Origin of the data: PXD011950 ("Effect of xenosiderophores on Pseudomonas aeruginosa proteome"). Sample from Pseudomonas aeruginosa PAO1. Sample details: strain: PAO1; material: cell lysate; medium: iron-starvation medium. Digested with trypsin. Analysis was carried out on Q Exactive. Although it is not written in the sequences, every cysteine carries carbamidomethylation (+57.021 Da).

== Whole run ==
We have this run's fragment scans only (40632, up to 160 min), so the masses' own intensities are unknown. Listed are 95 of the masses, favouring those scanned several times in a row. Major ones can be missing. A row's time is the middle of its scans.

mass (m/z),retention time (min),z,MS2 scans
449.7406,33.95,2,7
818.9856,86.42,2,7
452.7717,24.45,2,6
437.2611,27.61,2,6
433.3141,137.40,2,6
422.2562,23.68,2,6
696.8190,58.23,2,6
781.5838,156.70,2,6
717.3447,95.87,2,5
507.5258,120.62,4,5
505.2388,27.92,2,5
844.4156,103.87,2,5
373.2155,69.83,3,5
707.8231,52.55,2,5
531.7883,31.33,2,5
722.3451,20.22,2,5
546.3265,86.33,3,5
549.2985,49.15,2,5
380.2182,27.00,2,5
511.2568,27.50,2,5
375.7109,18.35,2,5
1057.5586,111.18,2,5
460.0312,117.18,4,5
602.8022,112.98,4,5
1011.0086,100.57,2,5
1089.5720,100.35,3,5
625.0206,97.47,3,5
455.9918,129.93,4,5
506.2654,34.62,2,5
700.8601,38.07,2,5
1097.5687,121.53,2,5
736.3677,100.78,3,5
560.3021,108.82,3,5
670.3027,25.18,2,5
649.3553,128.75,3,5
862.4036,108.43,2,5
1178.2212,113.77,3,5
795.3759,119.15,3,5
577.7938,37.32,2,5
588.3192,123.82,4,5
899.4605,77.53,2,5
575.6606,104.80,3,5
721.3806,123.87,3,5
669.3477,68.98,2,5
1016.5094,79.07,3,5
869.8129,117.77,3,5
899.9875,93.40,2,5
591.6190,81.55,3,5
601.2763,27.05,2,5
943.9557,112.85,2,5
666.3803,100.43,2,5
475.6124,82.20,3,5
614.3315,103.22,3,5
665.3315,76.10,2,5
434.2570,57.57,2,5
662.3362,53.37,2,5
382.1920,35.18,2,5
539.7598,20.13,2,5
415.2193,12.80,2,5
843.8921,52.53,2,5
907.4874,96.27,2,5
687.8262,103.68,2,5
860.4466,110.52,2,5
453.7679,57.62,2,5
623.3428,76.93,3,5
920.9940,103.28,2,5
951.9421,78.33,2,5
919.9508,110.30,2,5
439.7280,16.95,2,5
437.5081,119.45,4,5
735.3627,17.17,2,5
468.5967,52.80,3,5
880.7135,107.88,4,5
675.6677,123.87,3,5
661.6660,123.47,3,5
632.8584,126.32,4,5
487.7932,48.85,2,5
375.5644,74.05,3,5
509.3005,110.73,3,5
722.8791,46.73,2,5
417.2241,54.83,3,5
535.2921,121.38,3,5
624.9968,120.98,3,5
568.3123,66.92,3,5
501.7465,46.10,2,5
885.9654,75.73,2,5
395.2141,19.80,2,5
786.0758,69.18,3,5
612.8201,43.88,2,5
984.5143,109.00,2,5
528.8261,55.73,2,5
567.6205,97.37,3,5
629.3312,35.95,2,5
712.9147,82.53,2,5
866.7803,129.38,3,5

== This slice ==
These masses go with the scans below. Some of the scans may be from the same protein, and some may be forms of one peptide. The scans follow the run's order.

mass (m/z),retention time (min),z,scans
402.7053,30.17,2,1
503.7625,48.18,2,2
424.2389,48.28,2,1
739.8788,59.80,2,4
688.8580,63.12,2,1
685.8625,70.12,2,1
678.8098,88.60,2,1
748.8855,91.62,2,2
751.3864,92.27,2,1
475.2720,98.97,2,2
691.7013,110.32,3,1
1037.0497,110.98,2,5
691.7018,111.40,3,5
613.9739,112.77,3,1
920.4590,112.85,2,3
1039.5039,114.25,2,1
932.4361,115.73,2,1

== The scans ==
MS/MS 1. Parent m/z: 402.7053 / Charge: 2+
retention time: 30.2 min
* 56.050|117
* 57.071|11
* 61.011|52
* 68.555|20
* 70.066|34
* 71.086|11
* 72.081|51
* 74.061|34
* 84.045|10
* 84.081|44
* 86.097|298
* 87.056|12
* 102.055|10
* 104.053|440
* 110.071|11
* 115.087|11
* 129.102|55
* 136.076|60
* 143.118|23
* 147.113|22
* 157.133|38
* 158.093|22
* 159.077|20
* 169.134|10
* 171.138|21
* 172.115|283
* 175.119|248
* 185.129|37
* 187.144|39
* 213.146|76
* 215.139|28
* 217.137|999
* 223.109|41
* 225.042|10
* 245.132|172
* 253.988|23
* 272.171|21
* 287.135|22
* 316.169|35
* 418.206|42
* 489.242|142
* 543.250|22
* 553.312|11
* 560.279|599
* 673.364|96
First choice: MLAANER (highly likely, 85%)
Ions assigned: {"84.045": "immonium E-H2O", "86.097": "immonium L/I", "87.056": "immonium N", "102.055": "immonium E", "104.053": "immonium M", "157.133": "internal LA-CO", "158.093": "y1-NH3", "175.119": "y1", "185.129": "internal LA", "217.137": "a2", "245.132": "b2", "287.135": "y2-NH3", "316.169": "b3", "418.206": "y3", "489.242": "y4", "543.250": "y5-NH3", "560.279": "y5", "673.364": "y6"}

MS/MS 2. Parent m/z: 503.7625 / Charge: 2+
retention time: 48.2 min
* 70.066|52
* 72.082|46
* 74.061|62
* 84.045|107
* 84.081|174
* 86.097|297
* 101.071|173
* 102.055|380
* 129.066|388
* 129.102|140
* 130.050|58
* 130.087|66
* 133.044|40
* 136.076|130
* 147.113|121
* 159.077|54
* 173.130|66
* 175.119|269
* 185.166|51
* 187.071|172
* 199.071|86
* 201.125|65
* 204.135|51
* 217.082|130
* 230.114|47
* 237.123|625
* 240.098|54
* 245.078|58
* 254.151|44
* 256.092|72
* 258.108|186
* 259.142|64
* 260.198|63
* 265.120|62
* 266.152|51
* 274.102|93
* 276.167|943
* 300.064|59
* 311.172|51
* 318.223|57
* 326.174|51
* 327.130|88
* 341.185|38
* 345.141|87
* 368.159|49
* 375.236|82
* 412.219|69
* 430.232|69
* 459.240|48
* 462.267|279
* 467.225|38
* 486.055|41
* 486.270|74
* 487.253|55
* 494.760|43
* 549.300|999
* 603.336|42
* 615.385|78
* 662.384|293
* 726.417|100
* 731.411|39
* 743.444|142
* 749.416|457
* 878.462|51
First choice: AGESLSSVTR (almost certain, 99%)
Ions assigned: {"72.082": "immonium V", "74.061": "immonium T", "84.045": "immonium E-H2O", "86.097": "immonium L/I", "101.071": "a2", "102.055": "immonium E", "129.066": "b2", "159.077": "internal GE-CO", "173.130": "internal SL-CO", "175.119": "y1", "187.071": "internal GE", "199.071": "internal ES-H2O", "201.125": "internal SL", "217.082": "internal ES", "230.114": "a3", "240.098": "b3-H2O", "256.092": "internal GES-H2O", "258.108": "b3", "259.142": "y2-NH3", "266.152": "y5-H2O++", "274.102": "internal GES", "276.167": "y2", "327.130": "b4-H2O", "345.141": "b4", "375.236": "y3", "459.240": "y9-H2O++", "462.267": "y4", "494.760": "prec-H2O++", "549.300": "y5", "662.384": "y6", "731.411": "y7-H2O", "749.416": "y7", "878.462": "y8"}

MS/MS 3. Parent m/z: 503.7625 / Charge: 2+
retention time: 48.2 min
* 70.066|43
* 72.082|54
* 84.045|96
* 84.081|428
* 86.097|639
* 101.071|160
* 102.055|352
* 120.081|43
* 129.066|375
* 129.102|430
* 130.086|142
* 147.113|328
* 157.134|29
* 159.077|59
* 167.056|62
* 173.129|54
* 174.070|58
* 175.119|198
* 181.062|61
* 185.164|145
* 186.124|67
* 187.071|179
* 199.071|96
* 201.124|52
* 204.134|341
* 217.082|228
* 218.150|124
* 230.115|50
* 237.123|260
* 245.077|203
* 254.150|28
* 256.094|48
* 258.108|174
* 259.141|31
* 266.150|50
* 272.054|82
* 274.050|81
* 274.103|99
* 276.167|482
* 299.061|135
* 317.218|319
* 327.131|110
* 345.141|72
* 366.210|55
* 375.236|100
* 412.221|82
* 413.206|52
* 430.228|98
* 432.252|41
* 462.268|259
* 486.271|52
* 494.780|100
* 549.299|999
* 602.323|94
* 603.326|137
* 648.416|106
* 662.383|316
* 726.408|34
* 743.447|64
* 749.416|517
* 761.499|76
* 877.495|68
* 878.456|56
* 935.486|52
Same precursor as scan 2 and at about the same time. Shared peaks include scan 2's y1, y2, y3, y4, y5, y6, y7 and y8.
First choice: AGESLSSVTR (almost certain, 99%)
Ions assigned: {"72.082": "immonium V", "84.045": "immonium E-H2O", "86.097": "immonium L/I", "101.071": "a2", "102.055": "immonium E", "129.066": "b2", "159.077": "internal GE-CO", "173.129": "internal SL-CO", "175.119": "y1", "187.071": "internal GE", "199.071": "internal ES-H2O", "201.124": "internal SL", "217.082": "internal ES", "230.115": "a3", "256.094": "internal GES-H2O", "258.108": "b3", "259.141": "y2-NH3", "266.150": "y5-H2O++", "274.103": "internal GES", "276.167": "y2", "327.131": "b4-H2O", "345.141": "b4", "366.210": "y7-H2O++", "375.236": "y3", "462.268": "y4", "549.299": "y5", "662.383": "y6", "749.416": "y7", "878.456": "y8", "935.486": "y9"}

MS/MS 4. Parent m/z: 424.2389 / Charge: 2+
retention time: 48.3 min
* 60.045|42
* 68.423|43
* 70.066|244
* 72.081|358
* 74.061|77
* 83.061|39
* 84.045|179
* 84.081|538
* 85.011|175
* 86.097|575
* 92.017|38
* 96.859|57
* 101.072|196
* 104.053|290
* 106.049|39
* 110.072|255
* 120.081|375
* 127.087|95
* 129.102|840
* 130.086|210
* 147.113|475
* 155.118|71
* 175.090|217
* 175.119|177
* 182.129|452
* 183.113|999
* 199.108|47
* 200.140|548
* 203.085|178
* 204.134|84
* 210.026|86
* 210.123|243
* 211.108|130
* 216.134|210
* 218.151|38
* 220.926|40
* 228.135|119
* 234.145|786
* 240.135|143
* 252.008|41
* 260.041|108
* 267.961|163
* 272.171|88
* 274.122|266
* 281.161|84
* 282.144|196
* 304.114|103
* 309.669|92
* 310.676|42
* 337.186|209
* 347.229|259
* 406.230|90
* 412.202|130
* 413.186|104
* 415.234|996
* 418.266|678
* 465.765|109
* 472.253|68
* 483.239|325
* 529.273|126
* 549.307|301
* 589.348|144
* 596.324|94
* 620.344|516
First choice: QVAMALSK (almost certain, 99%)
Ions assigned: {"60.045": "immonium S", "72.081": "immonium V", "84.045": "immonium Q-NH3", "84.081": "immonium K-NH3", "86.097": "immonium L/I", "101.072": "a1", "104.053": "immonium M", "129.102": "y1-H2O", "130.086": "y1-NH3", "147.113": "y1", "175.090": "internal AM-CO", "200.140": "a2", "203.085": "internal AM", "210.123": "b2-H2O", "211.108": "b2-NH3", "216.134": "y2-H2O", "228.135": "b2", "234.145": "y2", "274.122": "internal AMA", "281.161": "b3-H2O", "282.144": "b3-NH3", "310.676": "y6++", "347.229": "y3", "412.202": "b4-H2O", "413.186": "b4-NH3", "415.234": "prec-H2O++", "418.266": "y4", "483.239": "b5-H2O", "549.307": "y5", "596.324": "b6-H2O", "620.344": "y6"}

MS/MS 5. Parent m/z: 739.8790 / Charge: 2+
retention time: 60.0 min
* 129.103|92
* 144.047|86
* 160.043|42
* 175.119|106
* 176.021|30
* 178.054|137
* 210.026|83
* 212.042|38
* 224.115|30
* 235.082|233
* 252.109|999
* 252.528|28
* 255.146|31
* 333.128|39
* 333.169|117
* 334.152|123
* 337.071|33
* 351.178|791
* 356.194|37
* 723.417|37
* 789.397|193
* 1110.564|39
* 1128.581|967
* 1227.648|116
First choice: NHVPLEPTVESEK (highly likely, 90%)
Ions assigned: {"129.103": "y1-H2O", "224.115": "a2", "235.082": "b2-NH3", "252.109": "b2", "333.169": "b3-H2O", "334.152": "b3-NH3", "351.178": "b3", "789.397": "y7", "1110.564": "y10-H2O", "1128.581": "y10", "1227.648": "y11"}

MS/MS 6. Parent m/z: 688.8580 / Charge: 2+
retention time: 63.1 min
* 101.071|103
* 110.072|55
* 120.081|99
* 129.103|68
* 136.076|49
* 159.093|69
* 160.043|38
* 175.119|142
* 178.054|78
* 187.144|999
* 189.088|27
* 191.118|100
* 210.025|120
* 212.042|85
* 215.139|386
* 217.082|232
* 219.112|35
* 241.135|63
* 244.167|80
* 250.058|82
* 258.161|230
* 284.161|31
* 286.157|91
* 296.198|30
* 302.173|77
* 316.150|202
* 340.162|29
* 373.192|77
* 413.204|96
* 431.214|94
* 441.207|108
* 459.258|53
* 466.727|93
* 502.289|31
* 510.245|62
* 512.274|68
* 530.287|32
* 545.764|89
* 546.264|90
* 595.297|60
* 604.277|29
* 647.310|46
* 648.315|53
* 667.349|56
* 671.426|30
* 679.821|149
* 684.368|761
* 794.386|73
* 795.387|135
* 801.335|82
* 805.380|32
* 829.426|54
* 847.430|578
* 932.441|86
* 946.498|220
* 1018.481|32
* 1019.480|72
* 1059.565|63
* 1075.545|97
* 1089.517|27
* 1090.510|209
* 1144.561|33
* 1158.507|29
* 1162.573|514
First choice: TLSEVYPQNTPK (almost certain, 99%)
Ions assigned: {"101.071": "immonium Q", "129.103": "y1-H2O", "136.076": "immonium Y", "187.144": "a2", "189.088": "internal SE-CO", "215.139": "b2", "217.082": "internal SE", "244.167": "y2", "284.161": "b3-H2O", "302.173": "b3", "316.150": "internal SEV", "340.162": "internal PQN", "413.204": "b4-H2O", "431.214": "b4", "441.207": "internal PQNT", "459.258": "y4", "502.289": "a5", "512.274": "b5-H2O", "530.287": "b5", "667.349": "y6-NH3", "684.368": "y6", "829.426": "y7-H2O", "847.430": "y7", "946.498": "y8", "1075.545": "y9", "1144.561": "y10-H2O", "1162.573": "y10"}

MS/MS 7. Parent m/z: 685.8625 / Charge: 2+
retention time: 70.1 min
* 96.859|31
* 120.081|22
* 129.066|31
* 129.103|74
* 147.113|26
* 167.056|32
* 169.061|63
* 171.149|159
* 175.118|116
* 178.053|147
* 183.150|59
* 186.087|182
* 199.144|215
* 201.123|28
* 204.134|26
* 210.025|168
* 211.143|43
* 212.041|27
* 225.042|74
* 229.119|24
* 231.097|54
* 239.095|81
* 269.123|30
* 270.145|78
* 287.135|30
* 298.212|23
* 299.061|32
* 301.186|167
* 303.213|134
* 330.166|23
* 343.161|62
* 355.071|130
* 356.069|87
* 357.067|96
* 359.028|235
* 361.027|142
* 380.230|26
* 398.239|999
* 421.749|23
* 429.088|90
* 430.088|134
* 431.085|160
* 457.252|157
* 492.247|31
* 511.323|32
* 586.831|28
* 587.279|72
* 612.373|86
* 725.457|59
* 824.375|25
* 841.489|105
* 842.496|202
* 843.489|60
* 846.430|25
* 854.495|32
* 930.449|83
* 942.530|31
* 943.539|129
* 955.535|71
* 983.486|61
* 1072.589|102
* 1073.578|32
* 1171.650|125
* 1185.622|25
First choice: GQTETEITLPPGK (almost certain, 99%)
Ions assigned: {"129.103": "y1-H2O", "147.113": "y1", "169.061": "b2-NH3", "186.087": "b2", "204.134": "y2", "269.123": "b3-H2O", "287.135": "b3", "301.186": "y3", "380.230": "y4-H2O", "398.239": "y4", "511.323": "y5", "612.373": "y6", "725.457": "y7", "854.495": "y8", "955.535": "y9", "1185.622": "y11"}

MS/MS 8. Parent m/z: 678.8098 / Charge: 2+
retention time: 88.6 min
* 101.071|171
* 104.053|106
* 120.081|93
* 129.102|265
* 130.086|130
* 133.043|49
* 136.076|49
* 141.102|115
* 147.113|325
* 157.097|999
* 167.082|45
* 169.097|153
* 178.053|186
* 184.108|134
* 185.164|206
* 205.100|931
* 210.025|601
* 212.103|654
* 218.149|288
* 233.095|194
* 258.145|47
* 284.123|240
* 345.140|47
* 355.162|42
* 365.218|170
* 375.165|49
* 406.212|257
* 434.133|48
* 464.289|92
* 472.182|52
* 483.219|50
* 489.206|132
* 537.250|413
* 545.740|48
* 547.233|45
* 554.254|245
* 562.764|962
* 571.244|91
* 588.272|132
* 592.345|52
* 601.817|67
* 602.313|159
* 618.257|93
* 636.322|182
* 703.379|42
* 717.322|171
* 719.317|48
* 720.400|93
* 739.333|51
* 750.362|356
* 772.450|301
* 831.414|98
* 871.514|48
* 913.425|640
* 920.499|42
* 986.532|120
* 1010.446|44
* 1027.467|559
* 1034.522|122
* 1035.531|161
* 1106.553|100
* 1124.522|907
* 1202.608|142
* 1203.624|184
First choice: TMPNYNVMGMAK (almost certain, 99%)
Ions assigned: {"104.053": "immonium M", "129.102": "y1-H2O", "130.086": "y1-NH3", "136.076": "immonium Y", "147.113": "y1", "184.108": "internal PN-CO", "205.100": "a2", "212.103": "internal PN", "218.149": "y2", "233.095": "b2", "375.165": "internal PNY", "406.212": "y4", "489.206": "internal PNYN", "537.250": "y5", "554.254": "y10-NH3++", "562.764": "y10++", "588.272": "internal PNYNV", "636.322": "y6", "719.317": "internal PNYNVM", "750.362": "y7", "913.425": "y8", "1010.446": "y9-NH3", "1027.467": "y9", "1124.522": "y10"}
Likely interfering peptide: IVCSGEALPADAQQQVFAK (3+, m/z 678.01): y3 365.218, y4 464.289, y5 592.345, b7 717.322, y6 720.400, y9 1034.522, y11 1202.608

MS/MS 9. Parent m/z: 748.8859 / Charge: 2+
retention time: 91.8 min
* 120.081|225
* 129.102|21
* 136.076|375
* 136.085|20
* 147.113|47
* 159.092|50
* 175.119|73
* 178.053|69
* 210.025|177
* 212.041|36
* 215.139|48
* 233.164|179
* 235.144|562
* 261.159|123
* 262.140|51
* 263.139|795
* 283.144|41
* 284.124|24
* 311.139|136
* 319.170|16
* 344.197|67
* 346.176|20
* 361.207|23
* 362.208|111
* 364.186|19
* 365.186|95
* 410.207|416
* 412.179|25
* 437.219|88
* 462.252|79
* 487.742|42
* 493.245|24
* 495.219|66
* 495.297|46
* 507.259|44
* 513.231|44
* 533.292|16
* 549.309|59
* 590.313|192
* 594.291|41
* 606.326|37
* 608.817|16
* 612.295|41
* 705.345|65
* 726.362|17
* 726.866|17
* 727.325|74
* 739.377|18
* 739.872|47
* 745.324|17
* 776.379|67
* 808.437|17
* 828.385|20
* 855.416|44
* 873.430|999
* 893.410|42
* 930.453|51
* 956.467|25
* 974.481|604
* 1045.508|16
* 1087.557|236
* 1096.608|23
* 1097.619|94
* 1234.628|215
First choice: VYFITPADGATVDK (almost certain, 99%)
Ions assigned: {"120.081": "immonium F", "129.102": "y1-H2O", "136.076": "immonium Y", "147.113": "y1", "215.139": "internal IT", "233.164": "internal FI-CO", "235.144": "a2", "261.159": "internal FI", "262.140": "y2", "263.139": "b2", "283.144": "internal YF-CO", "284.124": "internal PAD", "311.139": "internal YF", "344.197": "internal FIT-H2O", "361.207": "y3", "362.208": "internal FIT", "410.207": "b3", "412.179": "internal PADGA", "437.219": "y9++", "462.252": "y4", "487.742": "y10++", "513.231": "internal PADGAT", "533.292": "y5", "590.313": "y6", "606.326": "b5-H2O", "608.817": "y12-H2O++", "705.345": "y7", "739.872": "prec-H2O++", "776.379": "y8", "855.416": "y9-H2O", "873.430": "y9", "956.467": "y10-H2O", "974.481": "y10", "1087.557": "y11", "1234.628": "y12"}

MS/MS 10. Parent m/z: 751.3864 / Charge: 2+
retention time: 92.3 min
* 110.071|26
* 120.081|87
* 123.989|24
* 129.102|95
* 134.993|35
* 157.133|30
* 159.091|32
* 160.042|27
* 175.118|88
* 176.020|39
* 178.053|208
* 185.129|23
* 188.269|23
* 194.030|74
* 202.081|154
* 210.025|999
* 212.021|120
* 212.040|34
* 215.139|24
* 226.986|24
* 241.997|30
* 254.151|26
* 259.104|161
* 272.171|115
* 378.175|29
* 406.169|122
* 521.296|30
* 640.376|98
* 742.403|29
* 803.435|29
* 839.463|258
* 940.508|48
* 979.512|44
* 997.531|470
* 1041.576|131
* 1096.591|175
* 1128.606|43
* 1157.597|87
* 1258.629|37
First choice: NSGFVGTPEEVIPR (almost certain, 99%)
Ions assigned: {"120.081": "immonium F", "175.118": "y1", "202.081": "b2", "259.104": "b3", "272.171": "y2", "378.175": "a4", "406.169": "b4", "742.403": "y6", "839.463": "y7", "940.508": "y8", "979.512": "y9-H2O", "997.531": "y9", "1096.591": "y10"}

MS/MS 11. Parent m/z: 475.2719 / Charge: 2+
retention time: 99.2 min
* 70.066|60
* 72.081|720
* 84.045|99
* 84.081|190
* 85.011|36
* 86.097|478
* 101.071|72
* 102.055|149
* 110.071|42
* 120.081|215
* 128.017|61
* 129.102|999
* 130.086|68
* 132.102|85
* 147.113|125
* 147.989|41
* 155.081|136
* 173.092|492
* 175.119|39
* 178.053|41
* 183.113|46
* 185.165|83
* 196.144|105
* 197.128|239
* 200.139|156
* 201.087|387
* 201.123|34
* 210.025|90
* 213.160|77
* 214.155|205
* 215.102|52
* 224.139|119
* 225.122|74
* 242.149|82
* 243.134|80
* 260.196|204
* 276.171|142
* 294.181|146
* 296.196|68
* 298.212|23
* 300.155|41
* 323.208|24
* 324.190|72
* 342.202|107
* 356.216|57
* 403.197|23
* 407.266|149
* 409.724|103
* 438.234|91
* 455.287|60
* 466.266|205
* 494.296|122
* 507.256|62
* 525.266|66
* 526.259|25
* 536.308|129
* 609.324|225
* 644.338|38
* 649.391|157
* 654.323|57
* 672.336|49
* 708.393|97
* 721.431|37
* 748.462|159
First choice: QLVDSFKI (almost certain, 99%)
Ions assigned: {"72.081": "immonium V", "84.045": "immonium Q-NH3", "84.081": "immonium K-NH3", "86.097": "immonium L/I", "101.071": "a1", "120.081": "immonium F", "132.102": "y1", "214.155": "a2", "224.139": "b2-H2O", "225.122": "b2-NH3", "242.149": "b2", "260.196": "y2", "323.208": "b3-H2O", "324.190": "b3-NH3", "407.266": "y3", "409.724": "b7++", "438.234": "b4-H2O", "466.266": "prec-H2O++", "494.296": "y4", "525.266": "b5-H2O", "609.324": "y5", "672.336": "b6-H2O", "708.393": "y6"}

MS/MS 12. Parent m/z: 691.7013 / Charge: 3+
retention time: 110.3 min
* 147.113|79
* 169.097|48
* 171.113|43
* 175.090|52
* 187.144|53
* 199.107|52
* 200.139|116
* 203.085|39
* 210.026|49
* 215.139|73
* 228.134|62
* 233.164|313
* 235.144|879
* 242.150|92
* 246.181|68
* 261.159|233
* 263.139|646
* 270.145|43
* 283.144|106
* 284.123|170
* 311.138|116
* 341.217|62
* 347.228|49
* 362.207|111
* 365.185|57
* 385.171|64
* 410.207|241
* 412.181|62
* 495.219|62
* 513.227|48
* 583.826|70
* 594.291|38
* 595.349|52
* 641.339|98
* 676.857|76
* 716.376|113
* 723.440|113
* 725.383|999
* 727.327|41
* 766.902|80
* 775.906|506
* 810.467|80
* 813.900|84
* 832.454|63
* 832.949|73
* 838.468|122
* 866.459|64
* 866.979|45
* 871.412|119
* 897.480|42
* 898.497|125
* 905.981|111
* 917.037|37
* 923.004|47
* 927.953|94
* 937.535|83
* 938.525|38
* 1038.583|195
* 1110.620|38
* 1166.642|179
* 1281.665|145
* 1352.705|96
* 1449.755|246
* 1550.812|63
Compared with scan 9, the neutral mass is about 576.32 Da heavier. Recurring here: that scan's b2, b3 and y1. Moved by the same mass: scan 9's y2 to 838.468 (y7 here), y3 to 937.535 (y8 here), y4 to 1038.583 (y9 here), y6 to 1166.642 (y11 here), y7 to 1281.665 (y12 here).
First choice: VYFITPADGATVDKTFTVK (almost certain, 99%)
Ions assigned: {"147.113": "y1", "169.097": "internal PA", "171.113": "internal TP-CO", "187.144": "internal IT-CO", "199.107": "internal TP", "215.139": "internal IT", "233.164": "internal FI-CO", "235.144": "a2", "246.181": "y2", "261.159": "internal FI", "263.139": "b2", "270.145": "internal TPA", "283.144": "internal YF-CO", "284.123": "internal PAD", "311.138": "internal YF", "347.228": "y3", "362.207": "internal FIT", "385.171": "internal TPAD", "410.207": "b3", "412.181": "internal PADGA", "513.227": "internal PADGAT", "583.826": "y11++", "595.349": "y5", "641.339": "y12++", "676.857": "y13++", "716.376": "y14-H2O++", "723.440": "y6", "725.383": "y14++", "766.902": "y15-H2O++", "775.906": "y15++", "832.454": "y16++", "832.949": "y16++ M+1", "838.468": "y7", "905.981": "y17++", "937.535": "y8", "1038.583": "y9", "1166.642": "y11", "1281.665": "y12", "1352.705": "y13", "1449.755": "y14", "1550.812": "y15"}

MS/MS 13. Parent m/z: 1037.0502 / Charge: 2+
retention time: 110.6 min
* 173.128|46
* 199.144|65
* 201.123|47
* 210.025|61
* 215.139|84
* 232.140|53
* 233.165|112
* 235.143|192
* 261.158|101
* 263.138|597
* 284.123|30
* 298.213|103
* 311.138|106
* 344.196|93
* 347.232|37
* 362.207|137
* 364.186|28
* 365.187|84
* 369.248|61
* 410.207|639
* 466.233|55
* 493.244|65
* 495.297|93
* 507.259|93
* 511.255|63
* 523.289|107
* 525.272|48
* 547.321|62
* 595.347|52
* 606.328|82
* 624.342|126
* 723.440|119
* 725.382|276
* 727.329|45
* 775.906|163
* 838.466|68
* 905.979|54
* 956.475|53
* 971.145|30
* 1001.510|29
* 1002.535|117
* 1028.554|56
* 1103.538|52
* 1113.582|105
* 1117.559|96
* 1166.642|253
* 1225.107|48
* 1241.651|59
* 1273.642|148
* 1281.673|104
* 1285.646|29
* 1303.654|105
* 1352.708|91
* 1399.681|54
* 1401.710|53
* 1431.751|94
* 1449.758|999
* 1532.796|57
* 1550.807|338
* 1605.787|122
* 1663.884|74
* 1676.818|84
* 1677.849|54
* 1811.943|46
The same neutral mass as scan 12, at another charge and at about the same time. The peaks in common include scan 12's y11, y12, y13, y14, y14++, y15, y15++ and y17++.
First choice: VYFITPADGATVDKTFTVK (almost certain, 99%)
Ions assigned: {"173.128": "internal TV-CO", "201.123": "internal TV", "215.139": "internal IT", "233.165": "internal FI-CO", "235.143": "a2", "261.158": "internal FI", "263.138": "b2", "284.123": "internal PAD", "311.138": "internal YF", "344.196": "internal FIT-H2O", "347.232": "y3", "362.207": "internal FIT", "410.207": "b3", "495.297": "a4", "523.289": "b4", "525.272": "internal YFIT", "595.347": "y5", "606.328": "b5-H2O", "624.342": "b5", "723.440": "y6", "725.382": "y14++", "775.906": "y15++", "838.466": "y7", "905.979": "y17++", "1166.642": "y11", "1281.673": "y12", "1352.708": "y13", "1431.751": "y14-H2O", "1449.758": "y14", "1532.796": "y15-H2O", "1550.807": "y15", "1663.884": "y16"}

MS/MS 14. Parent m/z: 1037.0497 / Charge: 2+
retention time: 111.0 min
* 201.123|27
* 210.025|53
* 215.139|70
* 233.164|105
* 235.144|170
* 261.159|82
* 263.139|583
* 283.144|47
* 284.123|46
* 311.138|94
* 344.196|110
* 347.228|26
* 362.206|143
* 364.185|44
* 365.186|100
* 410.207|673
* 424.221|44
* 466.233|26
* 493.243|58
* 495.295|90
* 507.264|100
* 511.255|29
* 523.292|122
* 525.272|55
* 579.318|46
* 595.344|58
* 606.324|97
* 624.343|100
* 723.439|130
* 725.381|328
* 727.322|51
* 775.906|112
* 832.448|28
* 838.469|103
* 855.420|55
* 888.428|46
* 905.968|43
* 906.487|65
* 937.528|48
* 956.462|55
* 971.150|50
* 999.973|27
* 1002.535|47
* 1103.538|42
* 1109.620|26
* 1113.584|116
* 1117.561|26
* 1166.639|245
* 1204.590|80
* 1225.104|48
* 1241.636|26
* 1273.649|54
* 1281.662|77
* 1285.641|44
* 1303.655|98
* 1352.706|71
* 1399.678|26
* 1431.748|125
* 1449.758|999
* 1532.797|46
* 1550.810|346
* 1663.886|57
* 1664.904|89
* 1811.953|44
The same precursor as scan 13 and at about the same time. Shared peaks include that scan's y11, y12, y13, y14, y14++, y15, y15++ and y16.
First choice: VYFITPADGATVDKTFTVK (almost certain, 99%)
Ions assigned: {"201.123": "internal TV", "215.139": "internal IT", "233.164": "internal FI-CO", "235.144": "a2", "261.159": "internal FI", "263.139": "b2", "283.144": "internal YF-CO", "284.123": "internal PAD", "311.138": "internal YF", "344.196": "internal FIT-H2O", "347.228": "y3", "362.206": "internal FIT", "410.207": "b3", "424.221": "internal YFI", "495.295": "a4", "523.292": "b4", "525.272": "internal YFIT", "595.344": "y5", "606.324": "b5-H2O", "624.343": "b5", "723.439": "y6", "725.381": "y14++", "775.906": "y15++", "832.448": "y16++", "838.469": "y7", "855.420": "b16-NH3++", "937.528": "y8", "1109.620": "y10", "1166.639": "y11", "1281.662": "y12", "1352.706": "y13", "1431.748": "y14-H2O", "1449.758": "y14", "1532.797": "y15-H2O", "1550.810": "y15", "1663.886": "y16", "1664.904": "y16 M+1"}

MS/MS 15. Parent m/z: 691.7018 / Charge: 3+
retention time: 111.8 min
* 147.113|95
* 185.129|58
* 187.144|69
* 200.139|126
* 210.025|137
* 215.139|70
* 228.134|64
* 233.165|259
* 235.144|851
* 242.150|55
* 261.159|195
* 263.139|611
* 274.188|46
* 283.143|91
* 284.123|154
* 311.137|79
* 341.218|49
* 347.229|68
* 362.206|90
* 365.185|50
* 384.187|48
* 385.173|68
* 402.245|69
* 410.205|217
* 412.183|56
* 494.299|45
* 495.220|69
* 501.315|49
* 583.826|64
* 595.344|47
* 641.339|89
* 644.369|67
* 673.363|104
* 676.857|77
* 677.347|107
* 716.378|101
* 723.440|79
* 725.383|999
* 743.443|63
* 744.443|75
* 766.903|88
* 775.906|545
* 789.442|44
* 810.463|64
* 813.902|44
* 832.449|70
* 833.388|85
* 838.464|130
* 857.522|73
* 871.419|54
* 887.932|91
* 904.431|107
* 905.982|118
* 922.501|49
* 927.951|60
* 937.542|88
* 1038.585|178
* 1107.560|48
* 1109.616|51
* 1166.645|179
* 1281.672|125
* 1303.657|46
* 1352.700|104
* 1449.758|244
The same neutral mass as scan 14, in a different charge state. Shared peaks include that scan's y10, y11, y12, y13, y14, y14++, y15++ and y16++.
First choice: VYFITPADGATVDKTFTVK (almost certain, 99%)
Ions assigned: {"147.113": "y1", "187.144": "internal IT-CO", "215.139": "internal IT", "233.165": "internal FI-CO", "235.144": "a2", "261.159": "internal FI", "263.139": "b2", "283.143": "internal YF-CO", "284.123": "internal PAD", "311.137": "internal YF", "347.229": "y3", "362.206": "internal FIT", "385.173": "internal TPAD", "410.205": "b3", "412.183": "internal PADGA", "494.299": "y4", "583.826": "y11++", "595.344": "y5", "641.339": "y12++", "676.857": "y13++", "716.378": "y14-H2O++", "723.440": "y6", "725.383": "y14++", "766.903": "y15-H2O++", "775.906": "y15++", "832.449": "y16++", "838.464": "y7", "905.982": "y17++", "937.542": "y8", "1038.585": "y9", "1109.616": "y10", "1166.645": "y11", "1281.672": "y12", "1352.700": "y13", "1449.758": "y14"}

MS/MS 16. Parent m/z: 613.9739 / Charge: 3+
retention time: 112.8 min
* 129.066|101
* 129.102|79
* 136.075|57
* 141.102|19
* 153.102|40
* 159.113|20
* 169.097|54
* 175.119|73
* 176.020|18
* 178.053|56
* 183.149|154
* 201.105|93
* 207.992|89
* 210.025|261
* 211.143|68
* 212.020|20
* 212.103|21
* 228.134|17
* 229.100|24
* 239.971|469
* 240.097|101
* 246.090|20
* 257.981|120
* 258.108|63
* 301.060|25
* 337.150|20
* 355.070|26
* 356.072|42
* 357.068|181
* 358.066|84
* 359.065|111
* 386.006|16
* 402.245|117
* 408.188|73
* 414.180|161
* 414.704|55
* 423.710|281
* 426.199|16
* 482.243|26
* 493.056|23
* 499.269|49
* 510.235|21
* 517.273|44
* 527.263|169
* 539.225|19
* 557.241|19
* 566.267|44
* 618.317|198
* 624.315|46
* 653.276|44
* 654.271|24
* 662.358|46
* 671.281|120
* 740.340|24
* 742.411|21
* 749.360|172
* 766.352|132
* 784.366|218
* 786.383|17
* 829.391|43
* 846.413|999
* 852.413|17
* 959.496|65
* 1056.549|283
First choice: EQPAMNLPLPMTDNIR (almost certain, 99%)
Ions assigned: {"141.102": "internal PA-CO", "169.097": "internal PA", "175.119": "y1", "183.149": "internal LP-CO", "201.105": "internal PM-CO", "211.143": "internal LP", "228.134": "internal NL", "229.100": "internal PM", "240.097": "b2-H2O", "246.090": "internal MN", "258.108": "b2", "337.150": "b3-H2O", "402.245": "y3", "408.188": "b4-H2O", "414.180": "internal PAMN", "414.704": "y7-H2O++", "423.710": "y7++", "426.199": "b4", "517.273": "y4", "527.263": "internal PAMNL", "539.225": "b5-H2O", "557.241": "b5", "618.317": "y5", "624.315": "internal PAMNLP", "653.276": "b6-H2O", "671.281": "b6", "749.360": "y6", "766.352": "b7-H2O", "784.366": "b7", "829.391": "y7-NH3", "846.413": "y7", "959.496": "y8", "1056.549": "y9"}

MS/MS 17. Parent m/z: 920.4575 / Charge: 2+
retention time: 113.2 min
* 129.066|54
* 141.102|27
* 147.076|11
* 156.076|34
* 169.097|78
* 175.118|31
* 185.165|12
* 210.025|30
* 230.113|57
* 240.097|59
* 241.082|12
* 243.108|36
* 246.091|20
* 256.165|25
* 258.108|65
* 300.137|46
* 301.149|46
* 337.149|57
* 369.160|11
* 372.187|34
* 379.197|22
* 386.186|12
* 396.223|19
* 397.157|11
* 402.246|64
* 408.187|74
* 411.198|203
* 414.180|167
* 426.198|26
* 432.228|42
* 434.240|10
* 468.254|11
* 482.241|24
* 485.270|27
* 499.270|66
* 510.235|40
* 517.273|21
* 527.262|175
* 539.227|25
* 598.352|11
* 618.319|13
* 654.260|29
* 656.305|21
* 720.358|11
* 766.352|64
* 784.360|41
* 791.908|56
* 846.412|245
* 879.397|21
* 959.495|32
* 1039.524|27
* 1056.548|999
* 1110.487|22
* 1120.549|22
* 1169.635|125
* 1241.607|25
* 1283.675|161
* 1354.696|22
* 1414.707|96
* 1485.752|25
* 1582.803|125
Same neutral mass as scan 16, in a different charge state and at about the same time. The peaks in common include scan 16's b7, y1, y3, y4, y5, y7, y8 and y9.
First choice: EQPAMNLPLPMTDNIR (almost certain, 99%)
Ions assigned: {"141.102": "internal PA-CO", "169.097": "internal PA", "175.118": "y1", "230.113": "a2", "240.097": "b2-H2O", "241.082": "b2-NH3", "246.091": "internal MN", "258.108": "b2", "300.137": "internal PAM", "337.149": "b3-H2O", "402.246": "y3", "408.187": "b4-H2O", "414.180": "internal PAMN", "426.198": "b4", "517.273": "y4", "527.262": "internal PAMNL", "539.227": "b5-H2O", "618.319": "y5", "654.260": "b6-NH3", "766.352": "b7-H2O", "784.360": "b7", "791.908": "y14++", "846.412": "y7", "959.495": "y8", "1039.524": "y9-NH3", "1056.548": "y9", "1169.635": "y10", "1283.675": "y11", "1414.707": "y12", "1485.752": "y13", "1582.803": "y14"}

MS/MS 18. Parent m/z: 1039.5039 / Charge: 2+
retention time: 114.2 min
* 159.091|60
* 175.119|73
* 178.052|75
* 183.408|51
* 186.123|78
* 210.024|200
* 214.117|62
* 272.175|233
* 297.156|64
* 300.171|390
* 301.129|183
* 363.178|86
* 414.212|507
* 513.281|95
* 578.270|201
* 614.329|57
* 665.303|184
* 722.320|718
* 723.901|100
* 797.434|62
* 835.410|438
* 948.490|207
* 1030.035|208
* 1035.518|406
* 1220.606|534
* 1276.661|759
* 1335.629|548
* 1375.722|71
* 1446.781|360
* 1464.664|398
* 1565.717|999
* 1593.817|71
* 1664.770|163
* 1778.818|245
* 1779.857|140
First choice: LWNVTEDGQSLLGSSQGMR (highly likely, 95%)
Ions assigned: {"159.091": "immonium W", "175.119": "y1", "186.123": "internal NV-CO", "214.117": "internal NV", "272.175": "a2", "300.171": "b2", "301.129": "internal WN", "363.178": "y3", "414.212": "b3", "513.281": "b4", "578.270": "y5", "614.329": "b5", "665.303": "y6", "722.320": "y7", "835.410": "y8", "948.490": "y9", "1035.518": "y10", "1220.606": "y12", "1335.629": "y13", "1464.664": "y14", "1565.717": "y15", "1664.770": "y16", "1778.818": "y17"}

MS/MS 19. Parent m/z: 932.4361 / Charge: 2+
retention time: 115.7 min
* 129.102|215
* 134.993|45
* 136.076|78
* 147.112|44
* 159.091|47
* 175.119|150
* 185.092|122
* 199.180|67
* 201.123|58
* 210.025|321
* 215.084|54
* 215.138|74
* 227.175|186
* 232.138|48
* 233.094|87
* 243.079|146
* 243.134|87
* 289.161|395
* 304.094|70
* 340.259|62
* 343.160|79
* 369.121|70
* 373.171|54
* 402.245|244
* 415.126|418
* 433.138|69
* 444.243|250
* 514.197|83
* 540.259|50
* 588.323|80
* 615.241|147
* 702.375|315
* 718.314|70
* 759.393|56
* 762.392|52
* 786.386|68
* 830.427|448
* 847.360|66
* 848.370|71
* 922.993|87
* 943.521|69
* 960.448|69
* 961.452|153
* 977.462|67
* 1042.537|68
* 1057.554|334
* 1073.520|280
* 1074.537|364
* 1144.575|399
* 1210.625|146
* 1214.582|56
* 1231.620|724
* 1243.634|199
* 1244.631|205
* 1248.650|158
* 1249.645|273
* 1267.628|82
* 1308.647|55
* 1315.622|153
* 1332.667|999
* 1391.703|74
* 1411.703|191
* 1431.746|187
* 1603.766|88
First choice: EMGDVTSSNIQNWLGGR (almost certain, 99%)
Ions assigned: {"159.091": "immonium W", "175.119": "y1", "201.123": "internal VT", "232.138": "y2", "233.094": "a2", "243.079": "b2-H2O", "289.161": "y3", "304.094": "internal MGD", "373.171": "internal GDVT", "402.245": "y4", "415.126": "b4-H2O", "433.138": "b4", "514.197": "b5-H2O", "588.323": "y5", "615.241": "b6-H2O", "702.375": "y6", "830.427": "y7", "943.521": "y8", "1057.554": "y9", "1144.575": "y10", "1214.582": "y11-NH3", "1231.620": "y11", "1315.622": "y12-NH3", "1332.667": "y12", "1431.746": "y13", "1603.766": "y15"}
Likely interfering peptide: LGGDEFGILLENCPAEK (2+, m/z 931.45): y1 147.112, b4 343.160, y4 444.243, y6 718.314, y7 847.360, y8 960.448, y11 1243.634

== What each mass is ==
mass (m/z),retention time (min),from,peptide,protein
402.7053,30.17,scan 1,MLAANER,fabI
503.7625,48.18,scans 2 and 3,AGESLSSVTR,pctA
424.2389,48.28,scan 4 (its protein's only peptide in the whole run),QVAMALSK,dnaA (rests on one peptide)
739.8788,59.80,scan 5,NHVPLEPTVESEK,DUF4399 domain-containing protein (Q9I6H6)
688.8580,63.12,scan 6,TLSEVYPQNTPK,pctA
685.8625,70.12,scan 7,GQTETEITLPPGK,DUF4399 domain-containing protein (Q9I6H6)
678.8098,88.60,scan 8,TMPNYNVMGMAK,fabI
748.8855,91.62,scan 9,VYFITPADGATVDK,DUF4399 domain-containing protein (Q9I6H6)
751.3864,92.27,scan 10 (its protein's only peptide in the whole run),NSGFVGTPEEVIPR,Activator of Hsp90 ATPase homologue 1/2-like C-terminal domain-containing protein (Q9I5D0) (rests on one peptide)
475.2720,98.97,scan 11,QLVDSFKI,pctA (or a close relative)
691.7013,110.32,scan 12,VYFITPADGATVDKTFTVK,DUF4399 domain-containing protein (Q9I6H6)
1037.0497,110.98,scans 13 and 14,VYFITPADGATVDKTFTVK,DUF4399 domain-containing protein (Q9I6H6)
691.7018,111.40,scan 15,VYFITPADGATVDKTFTVK,DUF4399 domain-containing protein (Q9I6H6)
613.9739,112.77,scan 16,EQPAMNLPLPMTDNIR,DUF4399 domain-containing protein (Q9I6H6)
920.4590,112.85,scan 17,EQPAMNLPLPMTDNIR,DUF4399 domain-containing protein (Q9I6H6)
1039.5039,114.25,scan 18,LWNVTEDGQSLLGSSQGMR,CN hydrolase domain-containing protein (Q9HZB5)
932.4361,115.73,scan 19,EMGDVTSSNIQNWLGGR,pctA

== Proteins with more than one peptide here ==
- Scans 1 and 8: 2 peptides of Enoyl-[acyl-carrier-protein] reductase [NADH] FabI (fabI, Q9ZFE4). These scans cover residues 155-166 and 209-215 of its 265 residues.
- Scans 2, 3, 6, 11 and 19: 4 peptides of Methyl-accepting chemotaxis protein PctA (pctA, G3XD24). These scans cover residues 48-64, 215-226, 550-559 and 622-629 of its 629 residues. 1 of the peptides could also come from a close relative.
- Scans 5, 7, 9, 12, 13, 14, 15, 16 and 17: 5 peptides of DUF4399 domain-containing protein (PA0315, Q9I6H6). These scans cover residues 37-55, 84-99, 104-116 and 127-139 of its 145 residues.